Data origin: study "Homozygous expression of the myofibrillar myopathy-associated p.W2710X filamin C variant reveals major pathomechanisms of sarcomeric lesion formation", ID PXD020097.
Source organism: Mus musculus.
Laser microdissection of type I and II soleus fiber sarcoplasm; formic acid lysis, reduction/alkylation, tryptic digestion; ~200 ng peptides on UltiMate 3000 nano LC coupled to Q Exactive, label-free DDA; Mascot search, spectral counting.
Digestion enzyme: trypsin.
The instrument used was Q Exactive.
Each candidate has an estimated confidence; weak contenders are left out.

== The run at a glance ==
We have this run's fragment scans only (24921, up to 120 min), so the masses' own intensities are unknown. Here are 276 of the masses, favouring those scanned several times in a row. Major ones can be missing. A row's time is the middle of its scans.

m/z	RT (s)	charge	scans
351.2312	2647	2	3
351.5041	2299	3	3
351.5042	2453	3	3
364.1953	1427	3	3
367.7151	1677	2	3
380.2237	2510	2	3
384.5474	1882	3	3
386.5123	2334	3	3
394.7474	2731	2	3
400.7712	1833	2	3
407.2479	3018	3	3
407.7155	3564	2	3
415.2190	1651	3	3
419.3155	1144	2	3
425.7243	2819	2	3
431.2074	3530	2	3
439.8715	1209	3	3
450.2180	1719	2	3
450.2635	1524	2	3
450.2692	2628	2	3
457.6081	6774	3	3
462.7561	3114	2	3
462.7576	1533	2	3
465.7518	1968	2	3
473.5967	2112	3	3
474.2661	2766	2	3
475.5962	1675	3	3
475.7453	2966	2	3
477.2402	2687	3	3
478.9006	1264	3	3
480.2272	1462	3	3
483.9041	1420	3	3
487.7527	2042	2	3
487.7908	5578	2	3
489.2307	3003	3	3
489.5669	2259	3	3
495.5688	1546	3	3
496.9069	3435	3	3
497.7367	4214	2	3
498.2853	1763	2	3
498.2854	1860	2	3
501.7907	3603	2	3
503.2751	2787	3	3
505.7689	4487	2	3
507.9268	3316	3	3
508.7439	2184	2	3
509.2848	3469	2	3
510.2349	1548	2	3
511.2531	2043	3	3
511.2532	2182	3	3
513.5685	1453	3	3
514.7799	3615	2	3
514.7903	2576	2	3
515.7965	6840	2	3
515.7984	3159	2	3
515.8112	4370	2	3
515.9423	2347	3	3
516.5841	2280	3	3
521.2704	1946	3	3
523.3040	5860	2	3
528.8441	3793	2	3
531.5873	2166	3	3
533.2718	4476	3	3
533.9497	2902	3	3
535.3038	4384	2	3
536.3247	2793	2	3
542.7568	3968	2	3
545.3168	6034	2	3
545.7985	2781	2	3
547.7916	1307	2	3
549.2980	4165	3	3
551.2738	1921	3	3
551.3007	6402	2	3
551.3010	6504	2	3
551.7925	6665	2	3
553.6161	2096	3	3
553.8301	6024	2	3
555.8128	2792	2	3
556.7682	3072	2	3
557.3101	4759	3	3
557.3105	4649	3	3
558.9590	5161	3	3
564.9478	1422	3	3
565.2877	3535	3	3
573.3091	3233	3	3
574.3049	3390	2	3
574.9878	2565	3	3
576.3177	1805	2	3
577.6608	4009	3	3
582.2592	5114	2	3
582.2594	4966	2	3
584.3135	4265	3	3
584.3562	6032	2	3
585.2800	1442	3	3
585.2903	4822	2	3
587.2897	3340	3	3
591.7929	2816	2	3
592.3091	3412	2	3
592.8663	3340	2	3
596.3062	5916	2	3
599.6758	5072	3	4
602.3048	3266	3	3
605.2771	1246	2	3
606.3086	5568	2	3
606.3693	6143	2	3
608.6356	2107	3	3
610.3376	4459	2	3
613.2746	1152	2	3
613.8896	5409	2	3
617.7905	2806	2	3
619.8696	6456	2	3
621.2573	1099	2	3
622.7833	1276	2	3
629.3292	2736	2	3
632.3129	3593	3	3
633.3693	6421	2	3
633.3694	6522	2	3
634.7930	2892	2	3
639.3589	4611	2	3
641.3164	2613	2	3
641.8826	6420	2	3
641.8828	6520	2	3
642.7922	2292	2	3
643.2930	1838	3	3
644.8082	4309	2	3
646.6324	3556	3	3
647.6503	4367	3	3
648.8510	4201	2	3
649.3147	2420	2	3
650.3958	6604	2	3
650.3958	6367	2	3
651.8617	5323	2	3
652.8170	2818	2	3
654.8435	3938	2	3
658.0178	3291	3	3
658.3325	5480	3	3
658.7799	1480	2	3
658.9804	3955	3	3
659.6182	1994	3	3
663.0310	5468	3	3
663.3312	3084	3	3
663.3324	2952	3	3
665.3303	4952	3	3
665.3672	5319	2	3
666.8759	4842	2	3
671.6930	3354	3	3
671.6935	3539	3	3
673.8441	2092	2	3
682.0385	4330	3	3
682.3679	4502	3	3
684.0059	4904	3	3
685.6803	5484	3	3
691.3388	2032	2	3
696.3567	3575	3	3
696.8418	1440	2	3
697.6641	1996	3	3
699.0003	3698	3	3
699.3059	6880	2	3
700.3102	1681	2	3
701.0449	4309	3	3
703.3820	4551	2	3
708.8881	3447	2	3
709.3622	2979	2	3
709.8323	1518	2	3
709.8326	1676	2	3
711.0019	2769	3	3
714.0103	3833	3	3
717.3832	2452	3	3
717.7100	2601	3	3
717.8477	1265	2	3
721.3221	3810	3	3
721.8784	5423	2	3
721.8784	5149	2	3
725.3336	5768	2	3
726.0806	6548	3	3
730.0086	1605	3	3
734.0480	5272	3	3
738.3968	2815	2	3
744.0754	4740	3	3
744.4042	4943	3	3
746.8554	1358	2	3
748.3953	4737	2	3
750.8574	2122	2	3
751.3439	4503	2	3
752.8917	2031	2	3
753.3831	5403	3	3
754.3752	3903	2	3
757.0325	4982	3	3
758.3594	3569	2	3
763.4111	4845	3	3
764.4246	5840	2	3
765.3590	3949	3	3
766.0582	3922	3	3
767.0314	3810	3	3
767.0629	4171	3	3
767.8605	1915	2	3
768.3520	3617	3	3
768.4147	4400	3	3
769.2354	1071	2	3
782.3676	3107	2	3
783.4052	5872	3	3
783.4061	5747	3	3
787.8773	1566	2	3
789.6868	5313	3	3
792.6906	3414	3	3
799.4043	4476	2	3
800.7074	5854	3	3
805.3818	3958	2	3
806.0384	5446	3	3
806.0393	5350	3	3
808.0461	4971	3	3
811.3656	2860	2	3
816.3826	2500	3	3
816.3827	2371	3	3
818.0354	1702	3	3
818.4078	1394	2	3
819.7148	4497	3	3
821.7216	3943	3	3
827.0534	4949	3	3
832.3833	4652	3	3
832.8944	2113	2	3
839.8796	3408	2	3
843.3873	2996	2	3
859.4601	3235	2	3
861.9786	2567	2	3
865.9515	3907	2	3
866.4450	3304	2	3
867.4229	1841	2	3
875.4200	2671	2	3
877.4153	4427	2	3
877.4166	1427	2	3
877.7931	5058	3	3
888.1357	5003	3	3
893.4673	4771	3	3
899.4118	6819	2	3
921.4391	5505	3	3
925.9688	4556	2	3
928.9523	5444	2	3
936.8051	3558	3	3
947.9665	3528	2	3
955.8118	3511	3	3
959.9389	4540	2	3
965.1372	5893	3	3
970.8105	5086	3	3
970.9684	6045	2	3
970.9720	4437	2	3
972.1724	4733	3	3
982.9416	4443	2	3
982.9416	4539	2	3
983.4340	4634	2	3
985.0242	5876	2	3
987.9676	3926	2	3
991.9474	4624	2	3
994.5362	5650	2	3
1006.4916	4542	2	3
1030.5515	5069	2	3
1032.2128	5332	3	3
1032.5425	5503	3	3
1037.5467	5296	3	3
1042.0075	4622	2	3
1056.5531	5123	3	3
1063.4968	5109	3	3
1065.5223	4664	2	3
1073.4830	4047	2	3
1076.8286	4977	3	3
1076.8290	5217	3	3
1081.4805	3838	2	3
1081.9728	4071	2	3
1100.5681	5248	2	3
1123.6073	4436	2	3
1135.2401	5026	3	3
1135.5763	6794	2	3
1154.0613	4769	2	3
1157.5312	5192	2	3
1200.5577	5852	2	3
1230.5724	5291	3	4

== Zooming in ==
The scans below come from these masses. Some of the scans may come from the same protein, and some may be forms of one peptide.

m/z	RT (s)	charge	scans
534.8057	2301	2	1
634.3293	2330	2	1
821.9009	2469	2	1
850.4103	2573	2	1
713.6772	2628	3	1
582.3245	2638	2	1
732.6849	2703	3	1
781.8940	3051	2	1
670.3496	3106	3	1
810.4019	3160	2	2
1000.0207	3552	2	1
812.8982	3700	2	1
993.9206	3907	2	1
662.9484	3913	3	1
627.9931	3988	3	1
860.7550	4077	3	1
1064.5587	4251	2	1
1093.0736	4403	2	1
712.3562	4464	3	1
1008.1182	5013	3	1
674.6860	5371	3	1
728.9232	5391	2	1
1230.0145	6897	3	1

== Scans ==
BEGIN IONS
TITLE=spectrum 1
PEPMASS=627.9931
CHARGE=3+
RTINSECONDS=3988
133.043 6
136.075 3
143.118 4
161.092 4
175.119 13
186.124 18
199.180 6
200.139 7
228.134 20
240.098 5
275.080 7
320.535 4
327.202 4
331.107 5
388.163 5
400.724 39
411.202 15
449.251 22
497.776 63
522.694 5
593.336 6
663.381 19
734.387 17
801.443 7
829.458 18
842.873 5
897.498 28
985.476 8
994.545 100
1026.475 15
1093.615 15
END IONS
Assignment: TSC[+57.0215]NLNVVPPHVEFLR
Probability: 0.90
Alternatives: none
Source protein: Titin (Ttn, A2ASS6)
Explained peaks: imm C(cam) at 133.043, a2 at 161.092, y1 at 175.119, internal NL-CO at 200.139, internal NL at 228.134, internal C[+57.0215]N at 275.080, internal LNV at 327.202, b3-H2O at 331.107, internal C[+57.0215]NL at 388.163, y6++ at 400.724, y7++ at 449.251, y8++ at 497.776, y5 at 663.381, y7 at 897.498, b9 at 985.476, y8 at 994.545, y9 at 1093.615

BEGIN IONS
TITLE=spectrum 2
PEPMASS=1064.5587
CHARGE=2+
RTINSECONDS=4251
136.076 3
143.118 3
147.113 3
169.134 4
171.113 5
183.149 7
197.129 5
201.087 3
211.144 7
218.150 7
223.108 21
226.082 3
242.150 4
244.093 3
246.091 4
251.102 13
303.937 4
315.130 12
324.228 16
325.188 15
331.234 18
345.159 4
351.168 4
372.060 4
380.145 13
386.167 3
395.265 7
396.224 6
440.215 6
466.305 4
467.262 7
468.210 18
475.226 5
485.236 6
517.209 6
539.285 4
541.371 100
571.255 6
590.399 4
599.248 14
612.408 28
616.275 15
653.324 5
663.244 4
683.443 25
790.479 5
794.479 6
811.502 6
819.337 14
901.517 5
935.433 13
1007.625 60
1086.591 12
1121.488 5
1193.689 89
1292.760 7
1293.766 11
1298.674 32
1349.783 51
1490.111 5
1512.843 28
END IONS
Assignment: VAAENMYGVGEPVQAAPIIAK
Probability: 0.99
Alternatives: none
Source protein: Titin (Ttn, A2ASS6)
Explained peaks: imm Y at 136.076, a2 at 143.118, y1 at 147.113, internal PV-CO at 169.134, b2 at 171.113, internal PI-CO at 183.149, internal PV at 197.129, internal AE at 201.087, internal PI at 211.144, y2 at 218.150, internal EN-H2O at 226.082, b3 at 242.150, internal EN at 244.093, internal NM at 246.091, internal AEN at 315.130, internal PII at 324.228, internal PVQ at 325.188, y3 at 331.234, internal AAEN at 386.167, internal APII at 395.265, internal PVQA at 396.224, internal PVQAA at 467.262, b5-NH3 at 468.210, b5 at 485.236, y5 at 541.371, b6-NH3 at 599.248, y6 at 612.408, b6 at 616.275, y7 at 683.443, y8-NH3 at 794.479, y8 at 811.502, b8-NH3 at 819.337, b9 at 935.433, y10 at 1007.625, b11 at 1121.488, y12 at 1193.689, y13 at 1292.760, y13 13C at 1293.766, y14 at 1349.783, y15 at 1512.843

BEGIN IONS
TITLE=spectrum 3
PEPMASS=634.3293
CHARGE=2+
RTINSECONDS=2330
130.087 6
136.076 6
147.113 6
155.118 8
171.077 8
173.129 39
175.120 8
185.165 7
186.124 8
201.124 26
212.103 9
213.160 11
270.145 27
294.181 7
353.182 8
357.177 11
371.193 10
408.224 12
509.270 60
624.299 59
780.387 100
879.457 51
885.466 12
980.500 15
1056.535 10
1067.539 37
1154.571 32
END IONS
Assignment: LSSTVK[+27.9949]DTNFK
Probability: 0.90
Alternatives: none
Source protein: Titin (Ttn, A2ASS6)
Explained peaks: y1-NH3 at 130.087, y1 at 147.113, a2 at 173.129, b2 at 201.124, b3-H2O at 270.145, y2 at 294.181, b4-H2O at 371.193, y3 at 408.224, y4 at 509.270, y5 at 624.299, y6 at 780.387, y7 at 879.457, y8 at 980.500, y9 at 1067.539, y10 at 1154.571

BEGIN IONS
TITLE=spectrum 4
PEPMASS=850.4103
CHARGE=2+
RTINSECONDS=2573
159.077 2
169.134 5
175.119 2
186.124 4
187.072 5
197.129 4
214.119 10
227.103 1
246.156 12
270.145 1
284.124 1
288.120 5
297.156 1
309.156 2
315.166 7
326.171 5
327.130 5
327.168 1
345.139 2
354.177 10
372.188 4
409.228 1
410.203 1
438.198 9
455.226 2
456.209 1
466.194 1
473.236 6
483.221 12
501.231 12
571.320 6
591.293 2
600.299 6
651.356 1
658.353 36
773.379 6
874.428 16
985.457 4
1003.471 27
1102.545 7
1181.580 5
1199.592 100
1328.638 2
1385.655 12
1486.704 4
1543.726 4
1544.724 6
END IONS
Assignment: [+57.0215]-VGTGEPVETDSPVEAR
Probability: 0.80
Alternatives: none of these (prob. 0.20)
Source protein: Titin (Ttn, A2ASS6), if the peptide is right
Explained peaks: internal GT at 159.077, internal PV-CO at 169.134, y1 at 175.119, a2 at 186.124, internal GE at 187.072, internal PV at 197.129, b2 at 214.119, internal EP at 227.103, y2 at 246.156, internal GEP at 284.124, internal TGE at 288.120, b3-H2O at 297.156, b3 at 315.166, internal EPV at 326.171, internal GTGE at 345.139, b4-H2O at 354.177, b4 at 372.188, a5 at 473.236, b5-H2O at 483.221, b5 at 501.231, y5 at 571.320, y11-H2O++ at 591.293, y11++ at 600.299, y6 at 658.353, y7 at 773.379, y8 at 874.428, y9-H2O at 985.457, y9 at 1003.471, y10 at 1102.545, y11-H2O at 1181.580, y11 at 1199.592, y12 at 1328.638, y13 at 1385.655, y14 at 1486.704, y15 at 1543.726, y15 13C at 1544.724

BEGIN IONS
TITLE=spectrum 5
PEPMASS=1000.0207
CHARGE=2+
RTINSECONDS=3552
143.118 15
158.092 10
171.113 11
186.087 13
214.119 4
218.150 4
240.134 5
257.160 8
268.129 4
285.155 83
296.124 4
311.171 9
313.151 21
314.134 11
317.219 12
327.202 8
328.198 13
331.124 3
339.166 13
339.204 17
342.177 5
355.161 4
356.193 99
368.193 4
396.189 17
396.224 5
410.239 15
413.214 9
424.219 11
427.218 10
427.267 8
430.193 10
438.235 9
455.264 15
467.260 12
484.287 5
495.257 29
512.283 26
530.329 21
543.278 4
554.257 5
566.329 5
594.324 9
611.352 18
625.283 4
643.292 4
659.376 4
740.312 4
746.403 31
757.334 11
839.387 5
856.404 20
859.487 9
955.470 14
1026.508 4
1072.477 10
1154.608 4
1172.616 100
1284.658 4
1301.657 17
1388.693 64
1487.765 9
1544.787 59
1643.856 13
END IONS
Assignment: AVNAVGVSEPSEISENVVAK
Probability: 0.99
Alternatives: none
Source protein: Titin (Ttn, A2ASS6)
Explained peaks: a2 at 143.118, internal NA-CO at 158.092, b2 at 171.113, internal NA at 186.087, internal VN at 214.119, y2 at 218.150, a3 at 257.160, b3-NH3 at 268.129, b3 at 285.155, internal SEP-H2O at 296.124, internal SEP at 314.134, y3 at 317.219, internal AVGV at 327.202, a4 at 328.198, internal SEN at 331.124, b4-NH3 at 339.166, internal NAVG at 342.177, b4 at 356.193, internal PSEI at 427.218, a5 at 427.267, internal SENV at 430.193, b5-NH3 at 438.235, b5 at 455.264, a6 at 484.287, b6-NH3 at 495.257, b6 at 512.283, y5 at 530.329, b7-NH3 at 594.324, b7 at 611.352, internal PSEISE at 643.292, y6 at 659.376, y7 at 746.403, y8 at 859.487, y11-H2O at 1154.608, y11 at 1172.616, y12 at 1301.657, y13 at 1388.693, y14 at 1487.765, y15 at 1544.787, y16 at 1643.856

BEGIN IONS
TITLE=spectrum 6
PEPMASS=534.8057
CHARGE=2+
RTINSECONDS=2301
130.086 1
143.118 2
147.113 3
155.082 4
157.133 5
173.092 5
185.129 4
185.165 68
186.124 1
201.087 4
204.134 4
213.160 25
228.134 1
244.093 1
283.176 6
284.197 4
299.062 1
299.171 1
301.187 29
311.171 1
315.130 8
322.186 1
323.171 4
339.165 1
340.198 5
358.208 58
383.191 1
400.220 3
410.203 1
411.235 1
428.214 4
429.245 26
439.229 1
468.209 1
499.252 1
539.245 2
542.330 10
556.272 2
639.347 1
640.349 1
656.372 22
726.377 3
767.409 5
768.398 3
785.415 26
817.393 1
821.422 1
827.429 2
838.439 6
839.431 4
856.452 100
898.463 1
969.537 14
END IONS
Assignment: VLAENLAGPGK
Probability: 0.99
Alternatives: none
Source protein: Titin (Ttn, A2ASS6)
Explained peaks: y1-NH3 at 130.086, y1 at 147.113, internal GP at 155.082, internal LA-CO at 157.133, internal AE-CO at 173.092, internal LA at 185.129, a2 at 185.165, y2-H2O at 186.124, internal AE at 201.087, y2 at 204.134, b2 at 213.160, internal NL at 228.134, internal EN at 244.093, y3-H2O at 283.176, b3 at 284.197, internal NLA at 299.171, y3 at 301.187, internal AEN at 315.130, y4-H2O at 340.198, y4 at 358.208, internal LAEN at 428.214, y5 at 429.245, y6 at 542.330, y7-NH3 at 639.347, y7 at 656.372, y8-H2O at 767.409, y8 at 785.415, y9-H2O at 838.439, y9-NH3 at 839.431, y9 at 856.452, y10 at 969.537

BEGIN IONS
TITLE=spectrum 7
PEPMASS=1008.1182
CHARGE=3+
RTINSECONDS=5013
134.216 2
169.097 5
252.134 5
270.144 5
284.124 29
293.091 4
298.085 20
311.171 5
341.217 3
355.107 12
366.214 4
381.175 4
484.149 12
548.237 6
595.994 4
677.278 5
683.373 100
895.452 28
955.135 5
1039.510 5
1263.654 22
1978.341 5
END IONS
Assignment: C[+39.9949]GPGEPAYTDEPVNMSAPATVPDPPENVK
Probability: 0.35
Alternatives: none of these (prob. 0.65)
Source protein: Titin (Ttn, A2ASS6), if the peptide is right
Explained peaks: internal PA at 169.097, internal PAT-H2O at 252.134, internal PAT at 270.144, internal PGE at 284.124, b3 at 298.085, internal PVN at 311.171, b4 at 355.107, internal PGEP at 381.175, b5 at 484.149, internal PAYTD at 548.237, internal PAYTDE at 677.278, y6 at 683.373, y8 at 895.452, y12 at 1263.654

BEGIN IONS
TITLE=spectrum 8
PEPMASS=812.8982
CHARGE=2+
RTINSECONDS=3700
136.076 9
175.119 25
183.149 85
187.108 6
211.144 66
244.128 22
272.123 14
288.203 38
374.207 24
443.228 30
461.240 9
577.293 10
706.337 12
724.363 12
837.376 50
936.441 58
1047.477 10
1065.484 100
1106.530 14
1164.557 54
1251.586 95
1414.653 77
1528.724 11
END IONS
Assignment: PLYSVEVMETETAR
Probability: 0.99
Alternatives: none
Source protein: Titin (Ttn, A2ASS6)
Explained peaks: imm Y at 136.076, y1 at 175.119, a2 at 183.149, internal SV at 187.108, b2 at 211.144, b3 at 374.207, b4-H2O at 443.228, b4 at 461.240, y5 at 577.293, y6 at 706.337, y7 at 837.376, y8 at 936.441, y9-H2O at 1047.477, y9 at 1065.484, y10 at 1164.557, y11 at 1251.586, y12 at 1414.653

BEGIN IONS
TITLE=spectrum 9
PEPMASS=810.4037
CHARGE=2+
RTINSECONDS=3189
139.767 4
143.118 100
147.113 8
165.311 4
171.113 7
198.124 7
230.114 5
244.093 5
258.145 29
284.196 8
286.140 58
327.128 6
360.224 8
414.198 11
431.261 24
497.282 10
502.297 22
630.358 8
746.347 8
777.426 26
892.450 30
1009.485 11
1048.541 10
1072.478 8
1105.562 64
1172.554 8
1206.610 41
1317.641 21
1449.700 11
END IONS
Assignment: [+57.0215]-LDQTGGVDFQAANVK
Probability: 0.85
Alternatives: none of these (prob. 0.15)
Source protein: Titin (Ttn, A2ASS6)
Explained peaks: a1 at 143.118, y1 at 147.113, b1 at 171.113, internal QT at 230.114, internal DQ at 244.093, a2 at 258.145, b2 at 286.140, y3 at 360.224, b3 at 414.198, y4 at 431.261, y5 at 502.297, y6 at 630.358, y7 at 777.426, y8 at 892.450, y10 at 1048.541, y11 at 1105.562, y12 at 1206.610, y13-NH3 at 1317.641, y14 at 1449.700

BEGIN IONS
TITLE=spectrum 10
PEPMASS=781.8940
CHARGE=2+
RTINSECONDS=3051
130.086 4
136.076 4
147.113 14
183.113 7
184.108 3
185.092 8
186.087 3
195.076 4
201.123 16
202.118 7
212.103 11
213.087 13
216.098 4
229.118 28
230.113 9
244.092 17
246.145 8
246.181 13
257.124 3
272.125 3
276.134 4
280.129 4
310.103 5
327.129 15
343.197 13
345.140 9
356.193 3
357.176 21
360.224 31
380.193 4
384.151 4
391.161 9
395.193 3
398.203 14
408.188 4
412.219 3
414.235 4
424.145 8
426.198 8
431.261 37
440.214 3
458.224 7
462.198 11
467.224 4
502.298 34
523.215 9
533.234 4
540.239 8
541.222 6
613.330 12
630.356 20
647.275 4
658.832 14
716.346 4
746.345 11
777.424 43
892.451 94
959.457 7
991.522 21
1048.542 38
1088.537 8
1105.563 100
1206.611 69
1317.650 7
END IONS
Relative to scan 9, this peptide measures about 57.02 Da lighter. Shared peaks include scan 9's y4, y5, y6, y7, y8, y10, y11 and y12. Shifted by that mass: scan 9's b2 to 229.118, b3 to 357.176.
Assignment: LDQTGGVDFQAANVK
Probability: 0.99
Alternatives: none
Source protein: Titin (Ttn, A2ASS6)
Explained peaks: y1-NH3 at 130.086, y1 at 147.113, internal AN at 186.087, a2 at 201.123, internal QT-CO at 202.118, internal QT-H2O at 212.103, internal TGG at 216.098, b2 at 229.118, internal QT at 230.113, internal DQ at 244.092, y2 at 246.181, internal AAN at 257.124, internal GVD at 272.125, internal FQ at 276.134, internal DQT-H2O at 327.129, y3-NH3 at 343.197, internal DQT at 345.140, internal AANV at 356.193, b3 at 357.176, y3 at 360.224, internal DFQ at 391.161, y4-NH3 at 414.235, y4 at 431.261, b4-H2O at 440.214, b4 at 458.224, internal DFQA at 462.198, y5 at 502.298, y6-NH3 at 613.330, y6 at 630.356, y13-H2O++ at 658.832, y14-H2O++ at 716.346, y7 at 777.424, y8 at 892.451, y9 at 991.522, y10 at 1048.542, y11-NH3 at 1088.537, y11 at 1105.563, y12 at 1206.611, y13-NH3 at 1317.650

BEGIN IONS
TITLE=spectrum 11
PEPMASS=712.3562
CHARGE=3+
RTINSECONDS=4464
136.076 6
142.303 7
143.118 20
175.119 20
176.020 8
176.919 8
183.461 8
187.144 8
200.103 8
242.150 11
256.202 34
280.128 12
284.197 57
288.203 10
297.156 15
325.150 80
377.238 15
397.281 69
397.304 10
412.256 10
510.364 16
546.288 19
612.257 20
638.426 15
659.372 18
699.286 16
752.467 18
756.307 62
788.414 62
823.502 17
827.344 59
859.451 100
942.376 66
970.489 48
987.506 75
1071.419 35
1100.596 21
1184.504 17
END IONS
Assignment: [+57.0215]-ILIIQNAQLEDAGSYNC[+57.0215]R
Probability: 0.70
Alternatives: none of these (prob. 0.30)
Source protein: Titin (Ttn, A2ASS6), if the peptide is right
Explained peaks: imm Y at 136.076, a1 at 143.118, y1 at 175.119, internal AQ at 200.103, internal IQ at 242.150, a2 at 256.202, b2 at 284.197, b3 at 397.281, b4 at 510.364, y4 at 612.257, b5 at 638.426, y5 at 699.286, b6 at 752.467, y6 at 756.307, b7 at 823.502, y7 at 827.344, y8 at 942.376, y9 at 1071.419, y10 at 1184.504

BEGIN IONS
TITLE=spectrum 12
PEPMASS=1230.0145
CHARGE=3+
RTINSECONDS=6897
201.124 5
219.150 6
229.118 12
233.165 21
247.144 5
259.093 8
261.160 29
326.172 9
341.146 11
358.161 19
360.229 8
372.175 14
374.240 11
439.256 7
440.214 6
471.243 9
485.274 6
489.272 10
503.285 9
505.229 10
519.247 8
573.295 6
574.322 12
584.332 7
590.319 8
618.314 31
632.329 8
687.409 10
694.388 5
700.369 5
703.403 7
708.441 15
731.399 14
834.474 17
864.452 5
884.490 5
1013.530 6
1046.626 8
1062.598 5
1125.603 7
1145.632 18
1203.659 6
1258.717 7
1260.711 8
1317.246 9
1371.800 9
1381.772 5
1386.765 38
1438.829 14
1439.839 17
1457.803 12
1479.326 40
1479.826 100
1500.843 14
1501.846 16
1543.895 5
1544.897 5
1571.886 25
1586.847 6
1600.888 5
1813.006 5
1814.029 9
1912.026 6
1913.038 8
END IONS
Assignment: LFVEEIPVEIIRPPQDILEAPGADVIFLAELNK
Probability: 0.99
Alternatives: none
Source protein: Titin (Ttn, A2ASS6)
Explained peaks: a2 at 233.165, b2 at 261.160, internal PVE at 326.172, internal PQD at 341.146, internal VEE at 358.161, b3 at 360.229, internal EEI at 372.175, y3 at 374.240, internal EIPV at 439.256, internal PGADV at 440.214, internal VEEI at 471.243, y4-H2O at 485.274, b4 at 489.272, y4 at 503.285, internal FVEE at 505.229, y5 at 574.322, a5 at 590.319, b5 at 618.314, y6 at 687.409, a6 at 703.403, internal PVEIIR at 708.441, b6 at 731.399, y7 at 834.474, y9 at 1046.626, y21++ at 1125.603, y22++ at 1203.659, y13 at 1386.765, b12 at 1438.829, b12 13C at 1439.839, y14 at 1457.803, y27++ at 1479.326, y27++ 13C at 1479.826, y15 at 1586.847, y17 at 1813.006

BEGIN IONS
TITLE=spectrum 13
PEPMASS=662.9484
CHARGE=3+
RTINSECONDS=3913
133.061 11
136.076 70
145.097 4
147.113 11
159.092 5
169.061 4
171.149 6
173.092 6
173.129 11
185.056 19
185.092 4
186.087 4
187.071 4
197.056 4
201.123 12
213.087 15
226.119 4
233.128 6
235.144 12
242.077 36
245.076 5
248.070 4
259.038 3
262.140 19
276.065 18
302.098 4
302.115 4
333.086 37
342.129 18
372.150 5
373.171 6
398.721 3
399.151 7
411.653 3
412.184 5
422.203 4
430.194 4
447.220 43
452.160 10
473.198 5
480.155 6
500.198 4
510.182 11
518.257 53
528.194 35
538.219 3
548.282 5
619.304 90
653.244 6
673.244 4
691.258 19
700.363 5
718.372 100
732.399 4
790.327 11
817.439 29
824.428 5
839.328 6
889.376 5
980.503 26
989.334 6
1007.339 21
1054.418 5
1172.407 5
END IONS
Assignment: DC[+57.0215]GFPDEGEYVVTAGQDK
Probability: 0.99
Alternatives: none
Source protein: Titin (Ttn, A2ASS6)
Explained peaks: imm Y at 136.076, internal TA-CO at 145.097, y1 at 147.113, internal EG-H2O at 169.061, internal TA at 173.092, internal VT-CO at 173.129, internal PD-CO at 185.092, internal GQ at 186.087, internal EG at 187.071, internal VT at 201.123, internal PD at 213.087, internal DE at 245.076, a2 at 248.070, y2 at 262.140, b2 at 276.065, internal DEG at 302.098, b3 at 333.086, internal PDE at 342.129, internal AGQD at 372.150, y3-NH3 at 373.171, internal PDEG at 399.151, y4-NH3 at 430.194, y4 at 447.220, a4 at 452.160, b4 at 480.155, y5 at 518.257, internal PDEGE at 528.194, y6 at 619.304, internal PDEGEY at 691.258, y7-H2O at 700.363, y7 at 718.372, y8 at 817.439, y9 at 980.503, b9-H2O at 989.334, b9 at 1007.339

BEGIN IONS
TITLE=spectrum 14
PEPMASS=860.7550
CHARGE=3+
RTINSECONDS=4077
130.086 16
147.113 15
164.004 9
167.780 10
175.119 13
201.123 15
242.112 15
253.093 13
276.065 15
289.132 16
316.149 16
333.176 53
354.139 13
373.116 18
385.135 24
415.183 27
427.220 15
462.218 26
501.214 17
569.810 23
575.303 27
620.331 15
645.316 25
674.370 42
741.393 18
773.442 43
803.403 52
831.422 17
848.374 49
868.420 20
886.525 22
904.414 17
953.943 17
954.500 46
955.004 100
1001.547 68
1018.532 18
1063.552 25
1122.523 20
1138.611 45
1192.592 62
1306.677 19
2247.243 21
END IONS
Assignment: [+57.0215]-DPDC[+57.0215]KPTIDLETHDIVVIEGEK
Probability: 0.70
Alternatives: none of these (prob. 0.30)
Source protein: Titin (Ttn, A2ASS6), if the peptide is right
Explained peaks: y1-NH3 at 130.086, y1 at 147.113, a2 at 242.112, internal HD at 253.093, internal DC[+57.0215] at 276.065, internal C[+57.0215]K at 289.132, y3-NH3 at 316.149, y3 at 333.176, internal THD at 354.139, internal PDC[+57.0215] at 373.116, b3 at 385.135, internal PTID at 427.220, y4 at 462.218, internal PDC[+57.0215]K at 501.214, y10++ at 569.810, y5 at 575.303, y11++ at 620.331, y6 at 674.370, y13++ at 741.393, y7 at 773.442, y21+++ at 803.403, y8 at 886.525, b15++ at 904.414, b16++ at 953.943, y17++ at 954.500, y17++ 13C at 955.004, y9 at 1001.547, y10 at 1138.611

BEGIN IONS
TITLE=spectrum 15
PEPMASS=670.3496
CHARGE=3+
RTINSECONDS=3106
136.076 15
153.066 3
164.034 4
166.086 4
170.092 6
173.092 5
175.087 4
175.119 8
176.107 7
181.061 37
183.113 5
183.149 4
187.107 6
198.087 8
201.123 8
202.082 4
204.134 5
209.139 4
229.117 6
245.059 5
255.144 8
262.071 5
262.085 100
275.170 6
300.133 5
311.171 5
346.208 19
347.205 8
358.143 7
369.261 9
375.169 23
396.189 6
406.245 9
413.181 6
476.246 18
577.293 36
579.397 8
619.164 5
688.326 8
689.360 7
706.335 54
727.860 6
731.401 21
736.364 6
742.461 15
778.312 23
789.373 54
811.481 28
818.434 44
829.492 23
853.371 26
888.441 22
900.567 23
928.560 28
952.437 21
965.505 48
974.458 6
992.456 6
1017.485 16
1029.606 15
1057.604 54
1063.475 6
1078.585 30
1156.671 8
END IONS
Against scan 8, the neutral mass is about 384.25 Da heavier. Recurring here: that scan's y1, y5 and y6.
Assignment: LVRPLYSVEVM[+15.9949]ETETAR
Probability: 0.99
Alternatives: none
Source protein: Titin (Ttn, A2ASS6)
Explained peaks: imm Y at 136.076, y1 at 175.119, y3 at 347.205, b3 at 369.261, b7-H2O++ at 406.245, y4 at 476.246, y5 at 577.293, b5 at 579.397, y6-H2O at 688.326, y6 at 706.335, b6 at 742.461, y7-CH4SO at 789.373, b7-H2O at 811.481, b7 at 829.492, y7 at 853.371, y8-CH4SO at 888.441, a8 at 900.567, b8 at 928.560, y8 at 952.437, y9-CH4SO at 1017.485, a9 at 1029.606, b9 at 1057.604, y9-H2O at 1063.475, b10 at 1156.671
Likely also present: NM[+15.9949]LFSGTNIAAGK/2 at m/z 670.34, with y2 at 204.134, b2 at 262.085, y3 at 275.170, y4 at 346.208, b3 at 375.169, y8 at 731.401, y9 at 818.434, y10 at 965.505, y11 at 1078.585

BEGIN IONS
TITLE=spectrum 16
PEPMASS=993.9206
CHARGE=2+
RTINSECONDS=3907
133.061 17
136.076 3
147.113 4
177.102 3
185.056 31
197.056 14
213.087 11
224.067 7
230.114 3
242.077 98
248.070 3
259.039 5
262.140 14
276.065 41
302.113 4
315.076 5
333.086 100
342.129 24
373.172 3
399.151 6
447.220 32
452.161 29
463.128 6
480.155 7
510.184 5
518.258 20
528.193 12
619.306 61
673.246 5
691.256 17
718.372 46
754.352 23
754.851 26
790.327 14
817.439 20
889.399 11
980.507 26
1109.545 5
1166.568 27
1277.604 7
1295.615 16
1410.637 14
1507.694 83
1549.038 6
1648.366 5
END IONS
The same neutral mass as scan 13, in a different charge state and at about the same time. The peaks in common include that scan's y1, y2, y4, y5, y6, y7, y8 and y9.
Assignment: DC[+57.0215]GFPDEGEYVVTAGQDK
Probability: 0.99
Alternatives: none
Source protein: Titin (Ttn, A2ASS6)
Explained peaks: imm Y at 136.076, y1 at 147.113, internal PD at 213.087, internal TAG at 230.114, a2 at 248.070, y2 at 262.140, b2 at 276.065, b3-H2O at 315.076, b3 at 333.086, internal PDE at 342.129, y3-NH3 at 373.172, internal PDEG at 399.151, y4 at 447.220, a4 at 452.161, b4 at 480.155, y5 at 518.258, internal PDEGE at 528.193, y6 at 619.306, internal PDEGEY at 691.256, y7 at 718.372, y14++ at 754.352, y14++ 13C at 754.851, y8 at 817.439, y9 at 980.507, y10 at 1109.545, y11 at 1166.568, y12-H2O at 1277.604, y12 at 1295.615, y13 at 1410.637, y14 at 1507.694

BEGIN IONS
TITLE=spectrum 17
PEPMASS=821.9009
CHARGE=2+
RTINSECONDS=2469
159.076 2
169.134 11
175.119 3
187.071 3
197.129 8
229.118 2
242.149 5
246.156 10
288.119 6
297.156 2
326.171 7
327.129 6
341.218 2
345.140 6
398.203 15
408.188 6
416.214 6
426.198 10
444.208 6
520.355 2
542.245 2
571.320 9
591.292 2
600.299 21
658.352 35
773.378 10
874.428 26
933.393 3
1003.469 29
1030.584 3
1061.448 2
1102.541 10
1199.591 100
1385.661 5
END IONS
Assignment: VGTGEPVETDSPVEAR
Probability: 0.99
Alternatives: none
Source protein: Titin (Ttn, A2ASS6)
Explained peaks: internal GT at 159.076, internal PV-CO at 169.134, y1 at 175.119, internal GE at 187.071, internal PV at 197.129, internal VE at 229.118, y2 at 246.156, internal TGE at 288.119, b4-H2O at 297.156, internal EPV at 326.171, internal GTGE at 345.140, a5 at 416.214, b5-H2O at 426.198, b5 at 444.208, internal PVETD at 542.245, y5 at 571.320, y11-H2O++ at 591.292, y11++ at 600.299, y6 at 658.352, y7 at 773.378, y8 at 874.428, y9 at 1003.469, y10 at 1102.541, y11 at 1199.591, y13 at 1385.661

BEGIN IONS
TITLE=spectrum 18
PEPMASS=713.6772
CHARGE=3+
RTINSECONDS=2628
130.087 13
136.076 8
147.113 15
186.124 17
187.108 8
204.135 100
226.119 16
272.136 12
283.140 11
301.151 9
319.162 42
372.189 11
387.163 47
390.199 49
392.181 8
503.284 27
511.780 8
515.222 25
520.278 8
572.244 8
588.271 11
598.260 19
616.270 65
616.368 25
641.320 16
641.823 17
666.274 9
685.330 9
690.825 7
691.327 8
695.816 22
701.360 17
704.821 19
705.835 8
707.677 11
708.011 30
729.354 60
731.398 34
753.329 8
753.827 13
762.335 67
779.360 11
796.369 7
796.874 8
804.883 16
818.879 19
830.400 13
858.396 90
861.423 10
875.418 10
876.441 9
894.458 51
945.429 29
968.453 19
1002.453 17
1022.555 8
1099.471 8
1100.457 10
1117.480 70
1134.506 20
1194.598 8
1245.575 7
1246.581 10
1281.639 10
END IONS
Assignment: RDDQTLESGDKYDIIADGK
Probability: 0.99
Alternatives: none
Source protein: Titin (Ttn, A2ASS6)
Explained peaks: y1-NH3 at 130.087, imm Y at 136.076, y1 at 147.113, y2-H2O at 186.124, y2-NH3 at 187.108, y2 at 204.135, b2 at 272.136, y3-H2O at 301.151, y3 at 319.162, y4-H2O at 372.189, b3 at 387.163, y4 at 390.199, internal YDI at 392.181, y5 at 503.284, y9++ at 511.780, b4 at 515.222, internal KYDI at 520.278, a5 at 588.271, b5-H2O at 598.260, b5 at 616.270, y6 at 616.368, y12++ at 641.320, y12++ 13C at 641.823, b12-H2O++ at 695.816, a6 at 701.360, b12++ at 704.821, precursor-H2O+++ at 707.677, precursor-NH3+++ at 708.011, b6 at 729.354, y7 at 731.398, b13-H2O++ at 753.329, b13-NH3++ at 753.827, b13++ at 762.335, b14++ at 818.879, a7 at 830.400, b7 at 858.396, b15++ at 875.418, y8-H2O at 876.441, y8 at 894.458, b8 at 945.429, b17++ at 968.453, b9 at 1002.453, y9 at 1022.555, b10-H2O at 1099.471, b10-NH3 at 1100.457, b10 at 1117.480, y11 at 1194.598, b11 at 1245.575, b11 13C at 1246.581, y12 at 1281.639

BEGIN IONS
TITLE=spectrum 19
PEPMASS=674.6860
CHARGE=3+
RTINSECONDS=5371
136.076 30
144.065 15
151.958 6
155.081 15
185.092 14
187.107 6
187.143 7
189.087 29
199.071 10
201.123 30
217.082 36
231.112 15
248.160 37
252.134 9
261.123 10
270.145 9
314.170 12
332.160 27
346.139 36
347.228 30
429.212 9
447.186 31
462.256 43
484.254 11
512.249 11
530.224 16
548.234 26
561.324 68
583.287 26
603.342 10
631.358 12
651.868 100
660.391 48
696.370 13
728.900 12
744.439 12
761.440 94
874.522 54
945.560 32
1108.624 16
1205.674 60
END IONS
Assignment: DTFTTPGPPYALTVVDVTK
Probability: 0.99
Alternatives: none
Source protein: Titin (Ttn, A2ASS6)
Explained peaks: imm Y at 136.076, internal PG at 155.081, a2 at 189.087, b2-H2O at 199.071, internal TV at 201.123, b2 at 217.082, y2 at 248.160, internal PGP at 252.134, internal PY at 261.123, internal VVD at 314.170, internal PYA at 332.160, b3-H2O at 346.139, y3 at 347.228, internal PPYA at 429.212, b4-H2O at 447.186, y4 at 462.256, internal PGPPY at 512.249, b5-H2O at 548.234, y5 at 561.324, internal PGPPYA at 583.287, y11++ at 603.342, y12++ at 651.868, y6 at 660.391, y14++ at 728.900, y7 at 761.440, y8 at 874.522, y9 at 945.560, y10 at 1108.624, y11 at 1205.674

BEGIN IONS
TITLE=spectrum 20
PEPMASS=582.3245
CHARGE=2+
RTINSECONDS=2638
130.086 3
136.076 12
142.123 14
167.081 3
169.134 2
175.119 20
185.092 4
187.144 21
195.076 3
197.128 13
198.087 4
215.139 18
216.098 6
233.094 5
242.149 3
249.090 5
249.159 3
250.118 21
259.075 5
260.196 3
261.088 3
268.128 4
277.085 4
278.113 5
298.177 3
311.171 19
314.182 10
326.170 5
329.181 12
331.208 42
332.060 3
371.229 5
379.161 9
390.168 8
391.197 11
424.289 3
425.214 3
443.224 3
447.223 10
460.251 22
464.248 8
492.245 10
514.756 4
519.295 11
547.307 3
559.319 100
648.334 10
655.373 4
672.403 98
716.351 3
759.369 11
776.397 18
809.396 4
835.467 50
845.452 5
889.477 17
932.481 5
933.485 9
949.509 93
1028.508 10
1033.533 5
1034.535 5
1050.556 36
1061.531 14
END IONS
Assignment: ITNYIVEK[+27.9949]R
Probability: 0.90
Alternatives: none
Source protein: Titin (Ttn, A2ASS6)
Explained peaks: imm Y at 136.076, y1 at 175.119, a2 at 187.144, b2-H2O at 197.128, internal TN-H2O at 198.087, b2 at 215.139, internal TN at 216.098, internal NY-CO at 250.118, internal NY at 278.113, b3-H2O at 311.171, y2-NH3 at 314.182, b3 at 329.181, y2 at 331.208, internal TNY at 379.161, internal NYI at 391.197, y3-NH3 at 443.224, y3 at 460.251, a4 at 464.248, b4 at 492.245, y4 at 559.319, y5-NH3 at 655.373, y5 at 672.403, y6 at 835.467, y7-NH3 at 932.481, y7 at 949.509, y8-NH3 at 1033.533, y8-NH3 13C at 1034.535, y8 at 1050.556

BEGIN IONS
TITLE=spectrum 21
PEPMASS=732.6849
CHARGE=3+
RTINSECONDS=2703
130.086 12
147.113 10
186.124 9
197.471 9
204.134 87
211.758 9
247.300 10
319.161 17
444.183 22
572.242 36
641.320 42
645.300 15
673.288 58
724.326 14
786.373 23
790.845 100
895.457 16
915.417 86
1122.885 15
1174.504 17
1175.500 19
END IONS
Against scan 18, this peptide measures about 57.02 Da heavier. Shared peaks include scan 18's y1, y2, y3 and y12++. Moved by the same mass: scan 18's b3 to 444.183, b4 to 572.242, b5 to 673.288, b6 to 786.373, b7 to 915.417.
Assignment: [+57.0215]-RDDQTLESGDKYDIIADGK
Probability: 0.70
Alternatives: none of these (prob. 0.30)
Source protein: Titin (Ttn, A2ASS6), if the peptide is right
Explained peaks: y1-NH3 at 130.086, y1 at 147.113, y2-H2O at 186.124, y2 at 204.134, y3 at 319.161, b3 at 444.183, b4 at 572.242, y12++ at 641.320, a5 at 645.300, b5 at 673.288, b12-H2O++ at 724.326, b6 at 786.373, b13++ at 790.845, b7 at 915.417, b10 at 1174.504, b10 13C at 1175.500

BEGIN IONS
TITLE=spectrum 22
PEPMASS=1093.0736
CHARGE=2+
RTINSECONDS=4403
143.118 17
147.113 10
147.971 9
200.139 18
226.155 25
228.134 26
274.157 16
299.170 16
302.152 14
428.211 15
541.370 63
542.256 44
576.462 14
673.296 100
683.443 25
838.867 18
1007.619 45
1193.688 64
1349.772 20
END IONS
Compared with scan 2, the neutral mass is about 57.03 Da heavier. Shared peaks include scan 2's y1, y5, y7, y10, y12 and y14. Shifted by that mass: scan 2's b5 to 542.256, b6 to 673.296.
Assignment: [+57.0215]-VAAENMYGVGEPVQAAPIIAK
Probability: 0.75
Alternatives: none of these (prob. 0.25)
Source protein: Titin (Ttn, A2ASS6), if the peptide is right
Explained peaks: y1 at 147.113, a2 at 200.139, b2 at 228.134, b3 at 299.170, b4 at 428.211, y5 at 541.370, b5 at 542.256, b6 at 673.296, y7 at 683.443, y10 at 1007.619, y12 at 1193.688, y14 at 1349.772

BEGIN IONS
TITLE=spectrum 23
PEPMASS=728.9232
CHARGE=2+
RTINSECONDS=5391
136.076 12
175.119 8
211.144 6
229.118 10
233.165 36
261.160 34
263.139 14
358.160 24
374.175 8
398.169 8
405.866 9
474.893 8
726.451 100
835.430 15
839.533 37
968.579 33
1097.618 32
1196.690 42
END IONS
Assignment: LFVEEIPVEIIR
Probability: 0.99
Alternatives: none
Source protein: Titin (Ttn, A2ASS6)
Explained peaks: y1 at 175.119, internal IP at 211.144, internal VE at 229.118, a2 at 233.165, b2 at 261.160, internal VEE at 358.160, y6 at 726.451, y7 at 839.533, y8 at 968.579, y9 at 1097.618, y10 at 1196.690

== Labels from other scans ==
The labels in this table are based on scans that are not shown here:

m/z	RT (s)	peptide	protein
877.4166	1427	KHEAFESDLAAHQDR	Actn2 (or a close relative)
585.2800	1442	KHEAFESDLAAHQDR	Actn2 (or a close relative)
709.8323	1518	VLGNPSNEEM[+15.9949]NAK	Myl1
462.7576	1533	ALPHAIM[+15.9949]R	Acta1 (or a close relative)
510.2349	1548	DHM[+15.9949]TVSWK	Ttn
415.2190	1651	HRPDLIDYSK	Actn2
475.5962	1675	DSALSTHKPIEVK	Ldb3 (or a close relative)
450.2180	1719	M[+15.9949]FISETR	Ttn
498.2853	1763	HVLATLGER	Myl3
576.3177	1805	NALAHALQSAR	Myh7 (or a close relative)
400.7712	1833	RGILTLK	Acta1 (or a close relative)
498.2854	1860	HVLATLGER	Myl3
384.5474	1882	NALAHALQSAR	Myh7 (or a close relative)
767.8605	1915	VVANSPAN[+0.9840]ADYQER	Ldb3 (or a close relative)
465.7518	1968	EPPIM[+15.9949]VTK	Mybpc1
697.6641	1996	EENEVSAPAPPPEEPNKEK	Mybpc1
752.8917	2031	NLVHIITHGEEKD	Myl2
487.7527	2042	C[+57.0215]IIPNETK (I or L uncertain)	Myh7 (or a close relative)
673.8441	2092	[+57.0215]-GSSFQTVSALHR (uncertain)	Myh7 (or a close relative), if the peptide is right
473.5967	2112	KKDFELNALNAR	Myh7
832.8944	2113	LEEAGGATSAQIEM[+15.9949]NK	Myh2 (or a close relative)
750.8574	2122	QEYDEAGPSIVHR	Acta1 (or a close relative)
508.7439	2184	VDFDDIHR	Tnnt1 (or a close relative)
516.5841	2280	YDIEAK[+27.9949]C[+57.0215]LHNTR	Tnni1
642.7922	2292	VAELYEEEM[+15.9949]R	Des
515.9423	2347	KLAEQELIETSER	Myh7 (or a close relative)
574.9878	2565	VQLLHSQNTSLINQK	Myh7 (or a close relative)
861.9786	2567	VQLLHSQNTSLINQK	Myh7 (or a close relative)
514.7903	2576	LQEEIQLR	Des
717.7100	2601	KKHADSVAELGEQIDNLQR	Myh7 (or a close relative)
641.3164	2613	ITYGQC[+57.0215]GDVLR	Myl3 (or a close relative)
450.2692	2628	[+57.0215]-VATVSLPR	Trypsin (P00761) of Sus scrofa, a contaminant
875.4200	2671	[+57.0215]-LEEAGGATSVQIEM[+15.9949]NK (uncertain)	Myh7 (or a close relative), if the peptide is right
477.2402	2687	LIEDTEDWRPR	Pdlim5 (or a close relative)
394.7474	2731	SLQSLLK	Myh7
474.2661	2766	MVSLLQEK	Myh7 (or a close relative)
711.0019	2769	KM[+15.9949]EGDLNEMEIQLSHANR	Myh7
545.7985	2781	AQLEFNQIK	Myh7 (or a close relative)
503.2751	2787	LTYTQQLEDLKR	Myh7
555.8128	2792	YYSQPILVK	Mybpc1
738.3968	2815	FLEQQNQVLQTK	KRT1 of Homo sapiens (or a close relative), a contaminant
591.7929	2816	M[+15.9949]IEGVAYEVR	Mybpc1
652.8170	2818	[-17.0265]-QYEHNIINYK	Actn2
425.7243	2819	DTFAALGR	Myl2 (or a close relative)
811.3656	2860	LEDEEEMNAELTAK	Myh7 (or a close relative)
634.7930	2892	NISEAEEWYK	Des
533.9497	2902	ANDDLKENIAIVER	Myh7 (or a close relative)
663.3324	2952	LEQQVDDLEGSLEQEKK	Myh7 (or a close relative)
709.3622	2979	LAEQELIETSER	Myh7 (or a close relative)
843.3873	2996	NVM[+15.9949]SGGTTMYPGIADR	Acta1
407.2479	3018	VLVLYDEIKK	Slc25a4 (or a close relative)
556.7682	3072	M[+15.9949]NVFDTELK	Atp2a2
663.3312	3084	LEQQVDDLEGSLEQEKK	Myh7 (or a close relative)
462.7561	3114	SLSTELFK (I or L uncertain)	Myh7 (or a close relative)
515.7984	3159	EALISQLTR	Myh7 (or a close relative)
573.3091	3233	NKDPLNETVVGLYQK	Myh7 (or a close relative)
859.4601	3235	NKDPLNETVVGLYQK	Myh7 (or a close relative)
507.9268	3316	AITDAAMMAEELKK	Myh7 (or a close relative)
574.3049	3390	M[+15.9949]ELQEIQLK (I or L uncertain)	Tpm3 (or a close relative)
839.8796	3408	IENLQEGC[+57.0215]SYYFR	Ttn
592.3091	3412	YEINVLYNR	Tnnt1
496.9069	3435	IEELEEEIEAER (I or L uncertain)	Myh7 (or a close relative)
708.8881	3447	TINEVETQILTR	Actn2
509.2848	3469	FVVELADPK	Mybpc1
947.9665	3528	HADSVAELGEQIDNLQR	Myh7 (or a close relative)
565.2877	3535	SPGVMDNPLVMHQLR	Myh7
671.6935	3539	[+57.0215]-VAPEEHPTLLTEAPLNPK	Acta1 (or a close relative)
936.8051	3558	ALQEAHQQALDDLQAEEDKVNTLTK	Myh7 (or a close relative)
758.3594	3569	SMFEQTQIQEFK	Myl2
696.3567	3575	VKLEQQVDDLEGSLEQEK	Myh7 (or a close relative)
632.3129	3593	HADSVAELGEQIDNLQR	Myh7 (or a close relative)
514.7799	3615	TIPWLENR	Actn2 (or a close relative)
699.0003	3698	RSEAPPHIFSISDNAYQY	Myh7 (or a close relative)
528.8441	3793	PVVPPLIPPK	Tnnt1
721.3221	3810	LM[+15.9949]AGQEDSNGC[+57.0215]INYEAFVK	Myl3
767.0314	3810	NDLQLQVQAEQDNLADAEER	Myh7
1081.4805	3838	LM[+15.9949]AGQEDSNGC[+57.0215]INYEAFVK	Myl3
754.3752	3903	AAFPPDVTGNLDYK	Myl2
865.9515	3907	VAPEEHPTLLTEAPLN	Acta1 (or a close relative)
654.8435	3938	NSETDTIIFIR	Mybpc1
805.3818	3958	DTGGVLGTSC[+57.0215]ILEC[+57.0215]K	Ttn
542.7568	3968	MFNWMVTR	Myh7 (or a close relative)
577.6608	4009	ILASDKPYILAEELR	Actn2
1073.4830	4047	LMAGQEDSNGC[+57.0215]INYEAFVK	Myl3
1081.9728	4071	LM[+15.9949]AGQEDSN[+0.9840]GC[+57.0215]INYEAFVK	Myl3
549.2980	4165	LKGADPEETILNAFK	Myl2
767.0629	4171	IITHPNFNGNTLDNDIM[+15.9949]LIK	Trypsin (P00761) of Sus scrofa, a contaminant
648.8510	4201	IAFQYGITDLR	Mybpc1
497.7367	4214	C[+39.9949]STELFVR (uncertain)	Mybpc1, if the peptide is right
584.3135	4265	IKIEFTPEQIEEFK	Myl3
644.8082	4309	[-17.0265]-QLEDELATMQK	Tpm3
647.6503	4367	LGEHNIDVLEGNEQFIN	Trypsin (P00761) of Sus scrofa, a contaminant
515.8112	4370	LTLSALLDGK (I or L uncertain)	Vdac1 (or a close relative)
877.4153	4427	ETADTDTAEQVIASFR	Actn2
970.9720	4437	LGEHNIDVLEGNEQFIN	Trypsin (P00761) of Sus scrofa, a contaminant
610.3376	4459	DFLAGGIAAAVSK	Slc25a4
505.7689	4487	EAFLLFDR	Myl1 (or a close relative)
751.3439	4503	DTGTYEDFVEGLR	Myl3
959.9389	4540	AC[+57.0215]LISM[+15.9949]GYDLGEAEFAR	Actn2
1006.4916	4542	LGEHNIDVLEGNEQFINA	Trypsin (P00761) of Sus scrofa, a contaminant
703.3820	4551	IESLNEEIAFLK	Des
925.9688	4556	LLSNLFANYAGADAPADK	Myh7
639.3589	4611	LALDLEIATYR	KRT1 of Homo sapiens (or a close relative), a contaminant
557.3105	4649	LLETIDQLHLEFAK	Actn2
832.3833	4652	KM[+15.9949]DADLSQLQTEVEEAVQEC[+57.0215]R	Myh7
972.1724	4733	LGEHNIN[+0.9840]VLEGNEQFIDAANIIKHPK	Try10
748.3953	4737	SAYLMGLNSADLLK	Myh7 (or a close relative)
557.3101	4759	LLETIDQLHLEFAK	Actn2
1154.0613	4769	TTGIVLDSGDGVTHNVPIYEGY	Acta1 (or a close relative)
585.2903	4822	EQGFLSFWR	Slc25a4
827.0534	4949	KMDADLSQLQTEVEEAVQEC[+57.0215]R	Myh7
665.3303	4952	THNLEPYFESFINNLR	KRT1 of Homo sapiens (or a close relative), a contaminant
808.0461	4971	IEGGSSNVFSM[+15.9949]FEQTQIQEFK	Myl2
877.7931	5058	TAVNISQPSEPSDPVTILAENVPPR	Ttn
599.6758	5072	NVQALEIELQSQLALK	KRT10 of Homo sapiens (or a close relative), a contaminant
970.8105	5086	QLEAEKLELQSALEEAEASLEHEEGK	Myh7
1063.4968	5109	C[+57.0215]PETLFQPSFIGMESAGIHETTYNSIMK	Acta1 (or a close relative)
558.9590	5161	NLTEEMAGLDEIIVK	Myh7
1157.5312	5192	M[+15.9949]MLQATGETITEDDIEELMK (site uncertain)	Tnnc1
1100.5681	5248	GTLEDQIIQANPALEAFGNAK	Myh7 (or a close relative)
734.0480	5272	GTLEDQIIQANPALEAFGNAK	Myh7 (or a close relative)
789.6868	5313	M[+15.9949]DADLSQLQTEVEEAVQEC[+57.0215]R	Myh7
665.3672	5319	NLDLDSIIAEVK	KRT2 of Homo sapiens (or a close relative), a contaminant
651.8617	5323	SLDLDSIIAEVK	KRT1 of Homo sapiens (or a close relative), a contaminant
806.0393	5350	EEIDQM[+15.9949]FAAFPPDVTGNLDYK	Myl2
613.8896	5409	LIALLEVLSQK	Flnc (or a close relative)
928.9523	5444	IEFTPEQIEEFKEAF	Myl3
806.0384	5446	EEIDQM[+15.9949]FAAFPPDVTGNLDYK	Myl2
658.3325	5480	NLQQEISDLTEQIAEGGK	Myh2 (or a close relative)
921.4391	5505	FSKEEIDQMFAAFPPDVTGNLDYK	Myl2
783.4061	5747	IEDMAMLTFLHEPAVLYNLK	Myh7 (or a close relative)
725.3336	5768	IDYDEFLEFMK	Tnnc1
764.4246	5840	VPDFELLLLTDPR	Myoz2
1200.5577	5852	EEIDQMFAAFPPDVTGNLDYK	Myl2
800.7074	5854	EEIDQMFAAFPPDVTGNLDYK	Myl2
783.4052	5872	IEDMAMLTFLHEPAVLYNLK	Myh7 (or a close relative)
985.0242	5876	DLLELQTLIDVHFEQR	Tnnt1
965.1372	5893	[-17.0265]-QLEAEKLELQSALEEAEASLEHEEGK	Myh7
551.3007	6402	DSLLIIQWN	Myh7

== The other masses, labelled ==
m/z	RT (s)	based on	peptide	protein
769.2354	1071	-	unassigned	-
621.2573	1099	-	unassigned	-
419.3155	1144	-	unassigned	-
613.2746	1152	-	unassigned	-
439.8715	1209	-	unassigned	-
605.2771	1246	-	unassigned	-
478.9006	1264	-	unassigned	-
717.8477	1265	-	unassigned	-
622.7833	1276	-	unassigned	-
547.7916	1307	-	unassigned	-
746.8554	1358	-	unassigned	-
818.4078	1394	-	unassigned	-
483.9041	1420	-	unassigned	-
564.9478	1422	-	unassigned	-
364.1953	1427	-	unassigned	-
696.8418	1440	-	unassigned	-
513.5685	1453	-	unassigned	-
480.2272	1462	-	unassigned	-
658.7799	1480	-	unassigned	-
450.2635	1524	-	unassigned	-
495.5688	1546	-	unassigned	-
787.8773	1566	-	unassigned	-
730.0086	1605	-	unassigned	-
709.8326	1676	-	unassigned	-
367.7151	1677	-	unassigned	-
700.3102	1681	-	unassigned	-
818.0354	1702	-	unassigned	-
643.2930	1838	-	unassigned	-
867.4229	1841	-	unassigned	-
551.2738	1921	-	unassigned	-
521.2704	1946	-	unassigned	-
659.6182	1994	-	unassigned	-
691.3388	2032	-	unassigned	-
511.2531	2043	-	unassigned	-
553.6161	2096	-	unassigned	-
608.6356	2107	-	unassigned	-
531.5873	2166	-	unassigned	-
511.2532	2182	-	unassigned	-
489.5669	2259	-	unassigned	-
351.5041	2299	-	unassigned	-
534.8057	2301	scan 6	VLAENLAGPGK	Ttn
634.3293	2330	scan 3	LSSTVK[+27.9949]DTNFK	Ttn
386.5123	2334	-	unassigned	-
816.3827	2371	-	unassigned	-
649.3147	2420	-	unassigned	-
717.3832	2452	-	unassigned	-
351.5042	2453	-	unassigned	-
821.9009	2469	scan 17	VGTGEPVETDSPVEAR	Ttn
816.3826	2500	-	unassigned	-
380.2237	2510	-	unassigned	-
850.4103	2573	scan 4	[+57.0215]-VGTGEPVETDSPVEAR (uncertain)	Ttn, if the peptide is right
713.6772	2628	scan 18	RDDQTLESGDKYDIIADGK	Ttn
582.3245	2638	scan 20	ITNYIVEK[+27.9949]R	Ttn
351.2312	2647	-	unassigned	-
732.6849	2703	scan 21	[+57.0215]-RDDQTLESGDKYDIIADGK (uncertain)	Ttn, if the peptide is right
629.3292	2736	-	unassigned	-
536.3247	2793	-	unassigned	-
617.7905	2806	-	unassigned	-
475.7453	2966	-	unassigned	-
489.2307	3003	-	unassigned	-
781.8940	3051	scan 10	LDQTGGVDFQAANVK	Ttn
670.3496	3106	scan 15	LVRPLYSVEVM[+15.9949]ETETAR	Ttn
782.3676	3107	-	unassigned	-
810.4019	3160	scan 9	[+57.0215]-LDQTGGVDFQAANVK	Ttn
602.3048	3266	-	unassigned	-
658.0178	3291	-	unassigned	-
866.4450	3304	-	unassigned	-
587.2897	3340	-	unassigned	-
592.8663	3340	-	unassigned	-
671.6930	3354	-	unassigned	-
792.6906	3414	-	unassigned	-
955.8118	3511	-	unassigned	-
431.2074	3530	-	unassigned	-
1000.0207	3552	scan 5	AVNAVGVSEPSEISENVVAK	Ttn
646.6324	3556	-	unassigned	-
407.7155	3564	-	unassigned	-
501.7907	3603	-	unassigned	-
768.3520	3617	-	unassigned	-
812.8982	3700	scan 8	PLYSVEVMETETAR	Ttn
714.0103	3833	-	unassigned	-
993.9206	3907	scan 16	DC[+57.0215]GFPDEGEYVVTAGQDK	Ttn
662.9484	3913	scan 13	DC[+57.0215]GFPDEGEYVVTAGQDK	Ttn
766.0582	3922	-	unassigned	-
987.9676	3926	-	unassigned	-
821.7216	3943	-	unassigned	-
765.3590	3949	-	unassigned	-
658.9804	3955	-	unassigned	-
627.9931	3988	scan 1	TSC[+57.0215]NLNVVPPHVEFLR	Ttn
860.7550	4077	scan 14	[+57.0215]-DPDC[+57.0215]KPTIDLETHDIVVIEGEK (uncertain)	Ttn, if the peptide is right
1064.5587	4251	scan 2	VAAENMYGVGEPVQAAPIIAK	Ttn
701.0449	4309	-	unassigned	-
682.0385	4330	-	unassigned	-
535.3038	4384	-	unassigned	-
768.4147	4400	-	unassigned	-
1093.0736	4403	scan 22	[+57.0215]-VAAENMYGVGEPVQAAPIIAK (uncertain)	Ttn, if the peptide is right
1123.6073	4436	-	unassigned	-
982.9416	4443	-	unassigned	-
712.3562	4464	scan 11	[+57.0215]-ILIIQNAQLEDAGSYNC[+57.0215]R (uncertain)	Ttn, if the peptide is right
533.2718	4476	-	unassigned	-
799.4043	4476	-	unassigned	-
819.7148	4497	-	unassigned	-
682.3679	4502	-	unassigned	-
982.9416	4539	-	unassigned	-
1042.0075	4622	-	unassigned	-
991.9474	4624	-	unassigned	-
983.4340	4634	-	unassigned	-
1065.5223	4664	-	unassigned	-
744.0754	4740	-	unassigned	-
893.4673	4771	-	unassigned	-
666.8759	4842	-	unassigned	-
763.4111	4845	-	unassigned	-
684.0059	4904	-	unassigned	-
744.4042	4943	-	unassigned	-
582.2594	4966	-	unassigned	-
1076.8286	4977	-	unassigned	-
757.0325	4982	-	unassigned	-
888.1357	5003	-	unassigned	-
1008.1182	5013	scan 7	C[+39.9949]GPGEPAYTDEPVNMSAPATVPDPPENVK (only a guess)	Ttn, if the peptide is right
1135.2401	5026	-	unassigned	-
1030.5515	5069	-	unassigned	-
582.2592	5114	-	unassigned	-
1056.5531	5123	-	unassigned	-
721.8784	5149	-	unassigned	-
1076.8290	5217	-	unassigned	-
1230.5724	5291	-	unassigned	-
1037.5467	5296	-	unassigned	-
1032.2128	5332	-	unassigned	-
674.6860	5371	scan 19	DTFTTPGPPYALTVVDVTK	Ttn
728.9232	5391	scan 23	LFVEEIPVEIIR	Ttn
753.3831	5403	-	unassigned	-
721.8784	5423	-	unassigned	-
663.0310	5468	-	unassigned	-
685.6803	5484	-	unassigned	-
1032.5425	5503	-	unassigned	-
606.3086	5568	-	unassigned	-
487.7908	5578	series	likely an ethoxylated polymer, one of a series 44.026 Da apart in neutral mass	-
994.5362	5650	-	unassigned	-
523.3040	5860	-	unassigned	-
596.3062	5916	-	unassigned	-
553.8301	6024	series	likely an ethoxylated polymer, one of a series 44.026 Da apart in neutral mass	-
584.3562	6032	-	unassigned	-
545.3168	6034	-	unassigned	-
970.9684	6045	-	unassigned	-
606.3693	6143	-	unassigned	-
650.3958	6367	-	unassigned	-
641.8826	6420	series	likely an ethoxylated polymer, one of a series 44.026 Da apart in neutral mass	-
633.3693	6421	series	likely an ethoxylated polymer, one of a series 44.026 Da apart in neutral mass	-
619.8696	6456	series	likely an ethoxylated polymer, one of a series 44.026 Da apart in neutral mass	-
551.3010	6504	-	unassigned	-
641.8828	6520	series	likely an ethoxylated polymer, one of a series 44.026 Da apart in neutral mass	-
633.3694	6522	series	likely an ethoxylated polymer, one of a series 44.026 Da apart in neutral mass	-
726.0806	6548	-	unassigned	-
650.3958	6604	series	likely an ethoxylated polymer, one of a series 44.026 Da apart in neutral mass	-
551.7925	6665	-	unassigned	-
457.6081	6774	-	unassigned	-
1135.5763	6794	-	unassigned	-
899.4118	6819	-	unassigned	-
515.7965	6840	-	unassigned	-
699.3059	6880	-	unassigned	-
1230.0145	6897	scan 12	LFVEEIPVEIIRPPQDILEAPGADVIFLAELNK	Ttn

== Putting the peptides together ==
- Scans 1, 2, 3, 5, 6, 8, 9, 10, 12, 13, 15, 16, 17, 18, 19, 20 and 23: 15 peptides of Titin (Ttn, A2ASS6). These scans cover residues 13898-13914, 13959-13973, 14152-14167, 14375-14393, 14583-14600, 14694-14726, 14959-14974, 15622-15632, 15646-15666, 15746-15756, 15904-15912, 15968-15986 and 16151-16170 of its 35213 residues. Scans 4, 7, 11, 14, 21 and 22 may belong here too.